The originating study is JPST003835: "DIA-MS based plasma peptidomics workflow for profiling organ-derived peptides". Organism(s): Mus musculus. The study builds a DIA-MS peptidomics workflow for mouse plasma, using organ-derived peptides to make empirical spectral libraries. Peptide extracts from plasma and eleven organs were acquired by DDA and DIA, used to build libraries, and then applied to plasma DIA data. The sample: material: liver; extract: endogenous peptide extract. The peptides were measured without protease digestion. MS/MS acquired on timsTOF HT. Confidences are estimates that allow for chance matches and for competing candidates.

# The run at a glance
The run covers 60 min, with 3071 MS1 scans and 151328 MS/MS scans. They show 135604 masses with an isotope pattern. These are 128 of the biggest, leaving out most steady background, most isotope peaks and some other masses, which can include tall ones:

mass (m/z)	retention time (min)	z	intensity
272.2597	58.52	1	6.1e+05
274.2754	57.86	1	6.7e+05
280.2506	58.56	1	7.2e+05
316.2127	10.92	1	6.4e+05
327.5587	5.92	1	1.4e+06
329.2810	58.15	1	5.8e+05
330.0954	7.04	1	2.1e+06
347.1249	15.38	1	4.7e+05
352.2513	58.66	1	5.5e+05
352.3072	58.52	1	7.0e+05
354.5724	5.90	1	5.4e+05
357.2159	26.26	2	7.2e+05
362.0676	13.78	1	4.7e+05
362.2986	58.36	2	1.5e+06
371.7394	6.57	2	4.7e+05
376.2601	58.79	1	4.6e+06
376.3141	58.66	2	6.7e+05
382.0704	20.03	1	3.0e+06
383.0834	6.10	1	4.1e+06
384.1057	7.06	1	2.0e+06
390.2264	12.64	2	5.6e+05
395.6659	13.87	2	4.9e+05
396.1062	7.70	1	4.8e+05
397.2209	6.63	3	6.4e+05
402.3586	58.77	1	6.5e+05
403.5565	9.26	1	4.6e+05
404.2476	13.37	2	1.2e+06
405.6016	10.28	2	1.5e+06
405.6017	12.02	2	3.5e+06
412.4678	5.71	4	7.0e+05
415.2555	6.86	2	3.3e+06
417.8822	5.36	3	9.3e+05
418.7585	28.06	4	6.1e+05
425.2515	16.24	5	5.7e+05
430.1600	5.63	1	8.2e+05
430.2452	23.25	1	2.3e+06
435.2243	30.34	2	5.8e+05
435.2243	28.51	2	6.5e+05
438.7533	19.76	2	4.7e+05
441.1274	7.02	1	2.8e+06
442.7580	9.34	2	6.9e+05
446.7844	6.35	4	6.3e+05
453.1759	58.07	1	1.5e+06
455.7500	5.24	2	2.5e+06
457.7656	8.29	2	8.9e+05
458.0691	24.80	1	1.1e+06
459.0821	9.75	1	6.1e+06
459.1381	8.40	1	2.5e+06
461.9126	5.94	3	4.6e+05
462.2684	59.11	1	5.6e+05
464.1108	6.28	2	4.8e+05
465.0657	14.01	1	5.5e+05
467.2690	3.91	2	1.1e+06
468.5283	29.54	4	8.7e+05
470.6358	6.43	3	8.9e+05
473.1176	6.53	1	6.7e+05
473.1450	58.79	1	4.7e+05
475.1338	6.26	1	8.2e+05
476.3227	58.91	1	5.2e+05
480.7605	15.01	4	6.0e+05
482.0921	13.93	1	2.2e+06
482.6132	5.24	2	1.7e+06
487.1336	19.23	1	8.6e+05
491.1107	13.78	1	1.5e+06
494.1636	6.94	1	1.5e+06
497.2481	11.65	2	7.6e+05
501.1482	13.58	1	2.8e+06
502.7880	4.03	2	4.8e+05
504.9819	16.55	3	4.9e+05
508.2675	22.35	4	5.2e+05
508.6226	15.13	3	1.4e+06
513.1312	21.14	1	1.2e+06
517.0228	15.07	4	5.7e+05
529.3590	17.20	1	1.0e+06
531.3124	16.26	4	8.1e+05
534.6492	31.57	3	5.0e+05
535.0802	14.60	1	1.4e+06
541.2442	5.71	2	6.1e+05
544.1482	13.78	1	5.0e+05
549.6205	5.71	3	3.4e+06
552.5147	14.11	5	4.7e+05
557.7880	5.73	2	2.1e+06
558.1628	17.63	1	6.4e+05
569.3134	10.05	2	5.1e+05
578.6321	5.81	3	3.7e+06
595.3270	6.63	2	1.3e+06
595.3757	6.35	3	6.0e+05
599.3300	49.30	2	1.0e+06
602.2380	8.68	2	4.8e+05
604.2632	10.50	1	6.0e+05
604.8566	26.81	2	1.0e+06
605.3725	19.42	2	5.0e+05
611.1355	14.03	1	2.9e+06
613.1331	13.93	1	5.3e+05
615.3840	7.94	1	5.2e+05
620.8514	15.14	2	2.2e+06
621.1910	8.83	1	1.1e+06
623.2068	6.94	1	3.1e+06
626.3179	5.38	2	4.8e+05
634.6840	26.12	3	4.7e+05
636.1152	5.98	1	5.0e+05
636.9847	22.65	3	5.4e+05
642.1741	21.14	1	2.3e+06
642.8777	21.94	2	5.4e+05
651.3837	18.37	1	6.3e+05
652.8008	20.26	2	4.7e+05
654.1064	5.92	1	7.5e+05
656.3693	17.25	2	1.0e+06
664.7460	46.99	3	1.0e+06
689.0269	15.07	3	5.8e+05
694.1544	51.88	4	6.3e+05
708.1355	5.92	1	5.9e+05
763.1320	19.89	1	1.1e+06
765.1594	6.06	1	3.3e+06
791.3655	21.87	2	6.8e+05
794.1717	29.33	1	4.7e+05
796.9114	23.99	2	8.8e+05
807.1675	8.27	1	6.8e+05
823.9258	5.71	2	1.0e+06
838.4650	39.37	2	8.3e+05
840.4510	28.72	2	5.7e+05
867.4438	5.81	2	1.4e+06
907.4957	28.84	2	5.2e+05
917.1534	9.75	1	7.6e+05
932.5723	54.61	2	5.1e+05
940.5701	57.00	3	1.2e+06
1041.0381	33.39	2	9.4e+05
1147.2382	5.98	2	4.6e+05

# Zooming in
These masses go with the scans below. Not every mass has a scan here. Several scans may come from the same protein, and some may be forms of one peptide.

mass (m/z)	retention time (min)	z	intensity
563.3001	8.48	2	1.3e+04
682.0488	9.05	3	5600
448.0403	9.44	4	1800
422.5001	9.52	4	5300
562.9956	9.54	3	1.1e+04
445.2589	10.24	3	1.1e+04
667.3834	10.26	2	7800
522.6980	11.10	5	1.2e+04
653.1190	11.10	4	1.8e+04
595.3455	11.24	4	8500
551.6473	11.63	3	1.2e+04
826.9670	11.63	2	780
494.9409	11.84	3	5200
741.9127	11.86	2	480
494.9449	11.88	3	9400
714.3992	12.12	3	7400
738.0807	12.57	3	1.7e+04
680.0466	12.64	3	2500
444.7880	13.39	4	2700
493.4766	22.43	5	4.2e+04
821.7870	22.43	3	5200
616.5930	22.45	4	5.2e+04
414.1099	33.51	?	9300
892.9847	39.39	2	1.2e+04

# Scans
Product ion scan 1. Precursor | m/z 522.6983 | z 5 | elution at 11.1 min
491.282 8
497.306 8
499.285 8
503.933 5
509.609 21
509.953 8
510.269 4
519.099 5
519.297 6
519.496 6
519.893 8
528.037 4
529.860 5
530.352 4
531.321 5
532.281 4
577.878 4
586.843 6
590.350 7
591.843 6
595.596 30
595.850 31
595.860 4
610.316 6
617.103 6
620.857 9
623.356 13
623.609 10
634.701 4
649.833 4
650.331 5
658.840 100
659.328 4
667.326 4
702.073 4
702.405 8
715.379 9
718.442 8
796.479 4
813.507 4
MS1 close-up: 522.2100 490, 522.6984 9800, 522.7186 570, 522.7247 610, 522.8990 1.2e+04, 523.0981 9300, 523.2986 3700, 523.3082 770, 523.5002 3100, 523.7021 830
Best match: TEFKANAEKTSGSSIKIVKVSKKE, 0.90
Protein: ATP synthase F(1) complex subunit epsilon, mitochondrial (Atp5f1e, P56382)
Fragment annotation: y4+ at 491.282 | y14+++ at 497.306 | b9++ at 510.269 | p-H2O^5 at 519.099 | p-NH3^5 at 519.297 | p-NH3^5 M+1 at 519.496 | y9++ at 529.860 | y10-NH3++ at 577.878 | y5+ at 590.350 | b13-H2O++ at 667.326 | y20+++ at 702.073 | y20+++ M+1 at 702.405 | y6+ at 718.442

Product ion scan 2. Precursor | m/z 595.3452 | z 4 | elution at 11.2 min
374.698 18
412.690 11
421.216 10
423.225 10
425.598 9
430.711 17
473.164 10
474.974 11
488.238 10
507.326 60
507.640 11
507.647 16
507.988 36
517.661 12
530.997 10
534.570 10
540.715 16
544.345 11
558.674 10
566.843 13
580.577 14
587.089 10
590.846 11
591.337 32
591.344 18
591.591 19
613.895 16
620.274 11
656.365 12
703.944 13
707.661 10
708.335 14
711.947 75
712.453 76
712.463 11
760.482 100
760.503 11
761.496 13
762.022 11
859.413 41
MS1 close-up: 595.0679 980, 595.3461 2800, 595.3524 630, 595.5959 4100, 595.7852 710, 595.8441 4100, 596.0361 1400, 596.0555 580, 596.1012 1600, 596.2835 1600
Best match: DKKEETQPPVALKKEGIRRVG, 0.60
Protein: SERPINE1 mRNA-binding protein 1 (Serbp1, Q9CY58), if the peptide is right
Fragment annotation: b7-H2O++ at 421.216 | y13+++ at 474.974 | internal KEET at 488.238 | y14+++ at 507.326 | y19++++ at 534.570 | p-H2O++++ at 590.846 | y11++ at 613.895 | y13++ at 711.947 | y13++ M+1 at 712.453 | y14++ at 760.482 | b7+ at 859.413

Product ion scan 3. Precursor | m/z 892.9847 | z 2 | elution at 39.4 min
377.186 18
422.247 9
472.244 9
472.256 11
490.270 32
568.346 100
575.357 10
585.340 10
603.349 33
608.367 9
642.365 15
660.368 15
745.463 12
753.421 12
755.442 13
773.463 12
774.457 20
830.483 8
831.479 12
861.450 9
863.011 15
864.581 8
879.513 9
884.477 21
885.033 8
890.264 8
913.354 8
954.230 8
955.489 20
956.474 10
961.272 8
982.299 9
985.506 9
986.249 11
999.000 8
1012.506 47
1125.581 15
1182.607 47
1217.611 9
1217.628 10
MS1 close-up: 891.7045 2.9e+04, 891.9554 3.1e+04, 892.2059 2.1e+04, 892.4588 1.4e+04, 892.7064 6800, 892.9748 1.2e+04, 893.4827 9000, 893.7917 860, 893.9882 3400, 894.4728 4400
Best match: TAFGLLGLGSDGQPPVQK, 0.90
Protein: Major vault protein (Mvp, Q9EQK5)
Fragment annotation: b4+ at 377.186 | b5-H2O+ at 472.256 | b5+ at 490.270 | y5+ at 568.346 | a6+ at 575.357 | b6-H2O+ at 585.340 | b6+ at 603.349 | b7-H2O+ at 642.365 | b7+ at 660.368 | a8+ at 745.463 | y7+ at 753.421 | b8-H2O+ at 755.442 | b8+ at 773.463 | b9+ at 830.483 | p-NH3++ at 884.477 | y9+ at 955.489 | y10+ at 1012.506 | y11+ at 1125.581 | y12+ at 1182.607 | b13+ at 1217.611

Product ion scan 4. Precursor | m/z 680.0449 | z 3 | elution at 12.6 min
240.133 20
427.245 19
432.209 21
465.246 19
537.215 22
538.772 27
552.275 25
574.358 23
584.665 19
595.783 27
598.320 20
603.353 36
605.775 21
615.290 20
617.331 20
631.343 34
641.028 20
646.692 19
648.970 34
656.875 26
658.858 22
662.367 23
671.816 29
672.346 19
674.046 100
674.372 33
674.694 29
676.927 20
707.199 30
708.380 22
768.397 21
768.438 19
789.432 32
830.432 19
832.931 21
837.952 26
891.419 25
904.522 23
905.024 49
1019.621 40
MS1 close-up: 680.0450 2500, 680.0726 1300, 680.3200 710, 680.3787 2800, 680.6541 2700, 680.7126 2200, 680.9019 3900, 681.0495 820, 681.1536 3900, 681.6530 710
Best match: TEFKANAEKTSGSSIKIVK, 0.60
Protein: ATP synthase F(1) complex subunit epsilon, mitochondrial (Atp5f1e, P56382), if the peptide is right
Fragment annotation: b10-NH3++ at 552.275 | y11++ at 574.358 | b11-NH3++ at 595.783 | p-H2O+++ at 674.046 | p-NH3+++ at 674.372 | b8+ at 891.419 | y17++ at 904.522 | y17++ M+1 at 905.024 | y10+ at 1019.621

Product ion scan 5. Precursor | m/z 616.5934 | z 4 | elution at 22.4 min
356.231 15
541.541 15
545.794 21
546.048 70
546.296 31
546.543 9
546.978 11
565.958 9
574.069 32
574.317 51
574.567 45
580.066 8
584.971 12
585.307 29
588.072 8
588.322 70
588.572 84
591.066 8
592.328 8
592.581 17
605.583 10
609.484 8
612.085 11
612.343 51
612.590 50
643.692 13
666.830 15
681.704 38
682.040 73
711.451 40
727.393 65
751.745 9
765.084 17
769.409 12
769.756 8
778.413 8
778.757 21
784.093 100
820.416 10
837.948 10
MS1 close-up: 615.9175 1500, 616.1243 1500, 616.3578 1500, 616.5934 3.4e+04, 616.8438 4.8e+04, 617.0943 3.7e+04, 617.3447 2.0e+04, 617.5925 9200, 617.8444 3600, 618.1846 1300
Best match: LGLHNVRQTSMFPRDPKRLTP, 0.90
Protein: Aspartate--tRNA ligase, cytoplasmic (Dars1, Q922B2)
Fragment annotation: y6++ at 356.231 | y18++++ at 545.794 | y19++++ at 574.069 | y19++++ M+1 at 574.317 | y19++++ M+2 at 574.567 | b15+++ at 584.971 | y20++++ at 588.322 | y20++++ M+1 at 588.572 | p-H2O++++ at 612.085 | p-NH3++++ at 612.343 | p-NH3++++ M+1 at 612.590 | y16+++ at 643.692 | y17+++ at 681.704 | y17+++ M+1 at 682.040 | y6+ at 711.451 | y18+++ at 727.393 | y19+++ at 765.084 | y20+++ at 784.093

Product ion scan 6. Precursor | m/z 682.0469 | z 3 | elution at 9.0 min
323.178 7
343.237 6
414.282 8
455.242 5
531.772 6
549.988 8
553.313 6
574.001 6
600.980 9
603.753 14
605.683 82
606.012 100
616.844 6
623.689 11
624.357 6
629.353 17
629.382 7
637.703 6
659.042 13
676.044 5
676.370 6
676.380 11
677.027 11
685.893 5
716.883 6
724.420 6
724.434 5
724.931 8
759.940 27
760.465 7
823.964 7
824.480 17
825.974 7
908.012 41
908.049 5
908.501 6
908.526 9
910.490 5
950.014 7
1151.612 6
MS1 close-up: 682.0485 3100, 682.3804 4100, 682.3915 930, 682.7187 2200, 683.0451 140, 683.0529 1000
Best match: ASAPAQAPKGAQAPKGAQAPVK, 0.60
Protein: Large ribosomal subunit protein eL29 (Rpl29, P47915), if the peptide is right
Fragment annotation: y20+++ at 629.353 | p-H2O+++ at 676.044 | p-NH3+++ at 676.370 | p-H2O+++ M+1 at 676.380 | y15++ at 724.420 | y16++ at 759.940 | y17++ at 823.964 | y19++ at 908.012

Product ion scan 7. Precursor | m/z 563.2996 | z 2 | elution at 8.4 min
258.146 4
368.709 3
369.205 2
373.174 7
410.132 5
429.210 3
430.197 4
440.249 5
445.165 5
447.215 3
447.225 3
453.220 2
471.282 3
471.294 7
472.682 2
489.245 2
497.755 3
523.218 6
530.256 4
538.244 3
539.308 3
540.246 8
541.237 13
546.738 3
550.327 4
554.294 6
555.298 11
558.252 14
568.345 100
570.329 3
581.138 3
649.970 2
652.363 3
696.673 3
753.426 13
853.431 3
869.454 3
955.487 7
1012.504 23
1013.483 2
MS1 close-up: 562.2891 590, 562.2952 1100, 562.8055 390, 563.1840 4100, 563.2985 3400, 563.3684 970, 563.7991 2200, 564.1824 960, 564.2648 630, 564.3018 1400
Compared with scan 3, the neutral mass is about 659.37 Da lighter. Shared peaks include scan 3's y5+, y7+, y9+ and y10+. Shifted by that mass: scan 3's b13+ to 558.252 (b6+ here).
Best match: LGSDGQPPVQK, 0.99
Protein: Major vault protein (Mvp, Q9EQK5)
Fragment annotation: b3+ at 258.146 | y7-NH3++ at 368.709 | b4+ at 373.174 | b5+ at 430.197 | y4+ at 471.294 | y10-H2O++ at 497.755 | a6+ at 530.256 | b6-H2O+ at 540.246 | p-H2O++ at 554.294 | b6+ at 558.252 | y5+ at 568.345 | y7+ at 753.426 | y9+ at 955.487 | y10+ at 1012.504

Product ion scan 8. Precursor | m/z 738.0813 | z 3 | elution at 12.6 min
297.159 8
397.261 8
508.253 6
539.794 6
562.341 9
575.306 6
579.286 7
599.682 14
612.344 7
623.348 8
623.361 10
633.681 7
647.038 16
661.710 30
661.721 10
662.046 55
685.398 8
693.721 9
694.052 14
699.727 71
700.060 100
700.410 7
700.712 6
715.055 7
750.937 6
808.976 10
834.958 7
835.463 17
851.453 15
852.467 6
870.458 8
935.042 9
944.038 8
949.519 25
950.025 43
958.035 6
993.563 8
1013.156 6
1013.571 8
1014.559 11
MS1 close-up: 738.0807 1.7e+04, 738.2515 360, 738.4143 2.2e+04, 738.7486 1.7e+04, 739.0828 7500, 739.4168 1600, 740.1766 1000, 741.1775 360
Best match: ASAPAQAPKGAQAPKGAQAPVKAP, 0.60
Protein: Large ribosomal subunit protein eL29 (Rpl29, P47915), if the peptide is right
Fragment annotation: b6-H2O+ at 508.253 | b12++ at 539.794 | b13++ at 575.306 | b7-H2O+ at 579.286 | y13-NH3++ at 623.348 | y21+++ at 661.710 | y21+++ M+1 at 662.046 | y18-NH3++ at 835.463 | b19++ at 851.453 | b21++ at 949.519 | b21++ M+1 at 950.025 | b22++ at 1013.571

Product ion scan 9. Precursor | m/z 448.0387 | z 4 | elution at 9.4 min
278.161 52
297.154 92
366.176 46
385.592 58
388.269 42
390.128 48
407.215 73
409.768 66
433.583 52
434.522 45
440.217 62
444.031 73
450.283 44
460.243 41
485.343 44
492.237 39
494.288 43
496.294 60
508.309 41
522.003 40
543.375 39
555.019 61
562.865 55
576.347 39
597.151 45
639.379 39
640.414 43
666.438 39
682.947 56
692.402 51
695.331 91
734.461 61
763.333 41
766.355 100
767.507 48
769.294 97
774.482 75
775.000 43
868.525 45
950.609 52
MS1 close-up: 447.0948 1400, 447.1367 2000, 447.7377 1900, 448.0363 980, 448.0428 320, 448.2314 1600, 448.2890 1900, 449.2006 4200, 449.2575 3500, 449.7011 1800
Best match: KPQAIKPKMPKGPKLK, 0.90
Protein: Large ribosomal subunit protein eL29 (Rpl29, P47915)
Fragment annotation: y4+ at 485.343 | y14+++ at 522.003 | b6+ at 666.438 | y12++ at 682.947 | y7+ at 767.507

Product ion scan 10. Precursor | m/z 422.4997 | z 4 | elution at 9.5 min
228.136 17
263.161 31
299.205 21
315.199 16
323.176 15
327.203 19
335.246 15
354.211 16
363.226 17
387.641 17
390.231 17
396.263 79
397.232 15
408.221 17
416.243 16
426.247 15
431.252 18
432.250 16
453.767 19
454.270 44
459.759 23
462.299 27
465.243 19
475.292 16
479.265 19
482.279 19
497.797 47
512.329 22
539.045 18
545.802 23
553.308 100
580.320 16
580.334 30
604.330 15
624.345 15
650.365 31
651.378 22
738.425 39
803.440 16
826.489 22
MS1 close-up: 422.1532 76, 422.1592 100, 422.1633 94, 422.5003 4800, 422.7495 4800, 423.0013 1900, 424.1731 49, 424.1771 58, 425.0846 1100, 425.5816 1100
Best match: APKGAQAPKGAQAPVKAP, 0.90
Protein: Large ribosomal subunit protein eL29 (Rpl29, P47915)
Fragment annotation: internal VKA at 299.205 | y3+ at 315.199 | b4+ at 354.211 | b5-NH3+ at 408.221 | b9-H2O++ at 416.243 | b10++ at 453.767 | b6+ at 553.308 | b13-NH3++ at 580.320 | b7+ at 624.345

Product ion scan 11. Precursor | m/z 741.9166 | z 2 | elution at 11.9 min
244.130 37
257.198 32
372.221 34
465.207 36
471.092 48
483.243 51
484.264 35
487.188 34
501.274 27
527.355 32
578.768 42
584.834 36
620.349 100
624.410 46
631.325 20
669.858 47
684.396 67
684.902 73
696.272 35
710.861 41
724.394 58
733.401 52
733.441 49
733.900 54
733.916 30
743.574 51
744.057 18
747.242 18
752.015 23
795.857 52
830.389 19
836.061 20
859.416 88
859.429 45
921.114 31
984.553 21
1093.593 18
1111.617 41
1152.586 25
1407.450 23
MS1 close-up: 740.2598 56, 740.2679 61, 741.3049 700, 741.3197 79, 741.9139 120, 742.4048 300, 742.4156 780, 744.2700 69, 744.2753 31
Best match: DKKEETQPPVALK, 0.99
Protein: SERPINE1 mRNA-binding protein 1 (Serbp1, Q9CY58)
Fragment annotation: b2+ at 244.130 | b3+ at 372.221 | b4+ at 501.274 | y5+ at 527.355 | y11++ at 620.349 | y6+ at 624.410 | y12++ at 684.396 | y12++ M+1 at 684.902 | p-NH3++ at 733.401 | p-NH3++ M+1 at 733.900 | b7+ at 859.416 | y10-H2O+ at 1093.593 | y10+ at 1111.617 | b10+ at 1152.586

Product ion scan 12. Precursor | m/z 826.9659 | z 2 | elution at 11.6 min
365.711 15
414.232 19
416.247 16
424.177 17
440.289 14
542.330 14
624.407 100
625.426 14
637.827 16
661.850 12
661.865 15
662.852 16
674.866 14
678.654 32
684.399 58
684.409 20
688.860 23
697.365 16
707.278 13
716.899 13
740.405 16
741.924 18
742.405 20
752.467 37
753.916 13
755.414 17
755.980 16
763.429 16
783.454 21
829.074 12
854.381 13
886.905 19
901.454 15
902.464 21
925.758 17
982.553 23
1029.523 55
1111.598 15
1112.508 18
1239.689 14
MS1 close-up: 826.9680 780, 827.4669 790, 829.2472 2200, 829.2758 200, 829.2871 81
Against scan 11, this peptide measures about 170.10 Da heavier. Shared peaks include scan 11's y6+, y10+ and y12++. Moved by the same mass: scan 11's b2+ to 414.232 (b4+ here), b3+ to 542.330 (b5+ here), b7+ to 1029.523 (b9+ here).
Best match: VADKKEETQPPVALK, 0.99
Protein: SERPINE1 mRNA-binding protein 1 (Serbp1, Q9CY58)
Fragment annotation: b4+ at 414.232 | b5+ at 542.330 | y6+ at 624.407 | b12++ at 661.850 | y12++ at 684.399 | b13-NH3++ at 688.860 | b13++ at 697.365 | y13++ at 741.924 | y7+ at 752.467 | b14++ at 753.916 | b8+ at 901.454 | y9+ at 982.553 | b9+ at 1029.523 | y10+ at 1111.598 | y11+ at 1239.689

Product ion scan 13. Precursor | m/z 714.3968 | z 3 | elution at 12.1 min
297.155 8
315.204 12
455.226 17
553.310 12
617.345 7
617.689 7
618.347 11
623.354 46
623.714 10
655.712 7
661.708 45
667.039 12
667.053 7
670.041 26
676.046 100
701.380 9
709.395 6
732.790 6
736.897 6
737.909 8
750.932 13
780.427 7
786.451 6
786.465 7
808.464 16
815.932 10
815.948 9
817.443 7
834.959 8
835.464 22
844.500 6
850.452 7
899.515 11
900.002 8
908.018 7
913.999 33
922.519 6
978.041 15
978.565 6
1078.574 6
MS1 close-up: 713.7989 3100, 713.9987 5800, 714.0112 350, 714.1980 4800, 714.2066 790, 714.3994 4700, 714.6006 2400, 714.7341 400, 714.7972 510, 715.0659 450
Best match: SAPAQAPKGAQAPKGAQAPVKAP, 0.90
Protein: Large ribosomal subunit protein eL29 (Rpl29, P47915)
Fragment annotation: internal PAQ at 297.155 | y3+ at 315.204 | b5+ at 455.226 | internal PKGAQA at 553.310 | y13-NH3++ at 623.354 | y21+++ at 661.708 | b17++ at 780.427 | y17++ at 808.464 | b18++ at 815.932 | y18-NH3++ at 835.464 | y19-NH3++ at 899.515 | y19++ at 908.018 | b20++ at 913.999 | b21++ at 978.041 | b12+ at 1078.574

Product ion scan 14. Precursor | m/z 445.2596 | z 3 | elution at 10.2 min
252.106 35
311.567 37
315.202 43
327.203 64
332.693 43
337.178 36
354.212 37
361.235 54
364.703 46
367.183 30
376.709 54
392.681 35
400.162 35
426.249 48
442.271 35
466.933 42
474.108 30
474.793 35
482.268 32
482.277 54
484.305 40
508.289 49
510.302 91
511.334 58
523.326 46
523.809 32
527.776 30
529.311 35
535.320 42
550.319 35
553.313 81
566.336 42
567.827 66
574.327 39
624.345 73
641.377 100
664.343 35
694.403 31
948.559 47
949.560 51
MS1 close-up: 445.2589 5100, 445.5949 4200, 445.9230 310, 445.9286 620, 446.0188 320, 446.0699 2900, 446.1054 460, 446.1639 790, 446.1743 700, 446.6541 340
Best match: AQAPKGAQAPVKAP, 0.90
Protein: Large ribosomal subunit protein eL29 (Rpl29, P47915)
Fragment annotation: y3+ at 315.202 | internal APKG at 354.212 | b8++ at 376.709 | internal PKGAQ at 482.268 | y11-NH3++ at 523.809 | b6+ at 553.313 | y12++ at 567.827 | b12++ at 574.327 | b7+ at 624.345 | y10-NH3+ at 949.560

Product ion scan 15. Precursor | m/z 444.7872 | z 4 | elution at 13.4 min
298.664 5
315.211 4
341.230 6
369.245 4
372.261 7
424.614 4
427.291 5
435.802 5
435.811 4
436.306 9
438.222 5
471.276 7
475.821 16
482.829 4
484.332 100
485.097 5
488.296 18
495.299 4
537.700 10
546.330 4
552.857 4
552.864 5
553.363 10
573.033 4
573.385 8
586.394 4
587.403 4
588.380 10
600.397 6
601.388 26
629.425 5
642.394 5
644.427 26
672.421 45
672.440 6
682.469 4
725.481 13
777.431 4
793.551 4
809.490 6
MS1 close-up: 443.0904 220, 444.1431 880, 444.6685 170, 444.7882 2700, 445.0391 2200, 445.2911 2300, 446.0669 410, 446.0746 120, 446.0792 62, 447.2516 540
Best match: RLAFIAHPKLGKRIR, 0.99
Protein: Large ribosomal subunit protein eL29 (Rpl29, P47915)
Fragment annotation: y5++ at 315.211 | b3+ at 341.230 | y7-NH3++ at 427.291 | y7++ at 435.802 | b4-NH3+ at 471.276 | y8-NH3++ at 475.821 | y8++ at 484.332 | b4+ at 488.296 | y9++ at 552.857 | a5+ at 573.385 | y10++ at 588.380 | b5+ at 601.388 | y5+ at 629.425 | a6+ at 644.427 | b6+ at 672.421 | y6-NH3+ at 725.481 | b7+ at 809.490

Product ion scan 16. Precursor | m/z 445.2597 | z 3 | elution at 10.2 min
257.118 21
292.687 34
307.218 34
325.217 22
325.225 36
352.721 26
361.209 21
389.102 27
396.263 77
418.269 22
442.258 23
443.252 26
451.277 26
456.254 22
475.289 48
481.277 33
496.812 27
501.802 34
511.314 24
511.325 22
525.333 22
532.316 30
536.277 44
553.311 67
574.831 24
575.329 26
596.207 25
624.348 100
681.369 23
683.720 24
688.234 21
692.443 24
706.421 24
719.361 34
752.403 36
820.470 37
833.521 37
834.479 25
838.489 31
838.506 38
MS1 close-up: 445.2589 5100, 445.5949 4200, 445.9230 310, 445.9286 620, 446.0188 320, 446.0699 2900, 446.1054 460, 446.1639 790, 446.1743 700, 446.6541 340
Best match: AQAPKGAQAPVKAP, 0.90
Protein: Large ribosomal subunit protein eL29 (Rpl29, P47915)
Fragment annotation: internal PVK at 325.225 | y4-H2O+ at 396.263 | y5+ at 511.325 | y11++ at 532.316 | b6-NH3+ at 536.277 | b6+ at 553.311 | b7+ at 624.348 | b8+ at 752.403 | y9+ at 838.489

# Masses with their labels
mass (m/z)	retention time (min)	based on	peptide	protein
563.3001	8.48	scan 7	LGSDGQPPVQK	Mvp
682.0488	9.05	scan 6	ASAPAQAPKGAQAPKGAQAPVK (uncertain)	Rpl29, if the peptide is right
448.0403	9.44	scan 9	KPQAIKPKMPKGPKLK	Rpl29
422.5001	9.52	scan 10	APKGAQAPKGAQAPVKAP	Rpl29
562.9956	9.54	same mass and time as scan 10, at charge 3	APKGAQAPKGAQAPVKAP	Rpl29
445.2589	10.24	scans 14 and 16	AQAPKGAQAPVKAP	Rpl29
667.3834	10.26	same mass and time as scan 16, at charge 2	AQAPKGAQAPVKAP	Rpl29
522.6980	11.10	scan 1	TEFKANAEKTSGSSIKIVKVSKKE	Atp5f1e
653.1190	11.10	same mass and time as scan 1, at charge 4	TEFKANAEKTSGSSIKIVKVSKKE	Atp5f1e
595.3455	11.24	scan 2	DKKEETQPPVALKKEGIRRVG (uncertain)	Serbp1, if the peptide is right
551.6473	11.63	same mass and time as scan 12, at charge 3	VADKKEETQPPVALK	Serbp1
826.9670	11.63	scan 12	VADKKEETQPPVALK	Serbp1
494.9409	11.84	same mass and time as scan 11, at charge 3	DKKEETQPPVALK	Serbp1
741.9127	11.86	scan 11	DKKEETQPPVALK	Serbp1
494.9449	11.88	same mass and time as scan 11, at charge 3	DKKEETQPPVALK	Serbp1
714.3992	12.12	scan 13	SAPAQAPKGAQAPKGAQAPVKAP	Rpl29
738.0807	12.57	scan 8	ASAPAQAPKGAQAPKGAQAPVKAP (uncertain)	Rpl29, if the peptide is right
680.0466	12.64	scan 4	TEFKANAEKTSGSSIKIVK (uncertain)	Atp5f1e, if the peptide is right
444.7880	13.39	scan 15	RLAFIAHPKLGKRIR	Rpl29
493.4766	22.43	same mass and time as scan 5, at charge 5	LGLHNVRQTSMFPRDPKRLTP	Dars1
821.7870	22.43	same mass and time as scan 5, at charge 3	LGLHNVRQTSMFPRDPKRLTP	Dars1
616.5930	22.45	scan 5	LGLHNVRQTSMFPRDPKRLTP	Dars1
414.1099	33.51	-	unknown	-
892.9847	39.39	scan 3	TAFGLLGLGSDGQPPVQK	Mvp

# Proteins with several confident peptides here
- Scans 3 and 7: 2 peptides of Major vault protein (Mvp, Q9EQK5). These scans cover residues 844-861 of its 861 residues.
- Scans 9, 10, 13, 14, 15 and 16: 5 peptides of Large ribosomal subunit protein eL29 (Rpl29, P47915). These scans cover residues 77-107 and 138-160 of its 160 residues. Scans 6 and 8 may belong here too.
- Scans 11 and 12: 2 peptides of SERPINE1 mRNA-binding protein 1 (Serbp1, Q9CY58). These scans cover residues 88-102 of its 407 residues. Scan 2 may belong here too.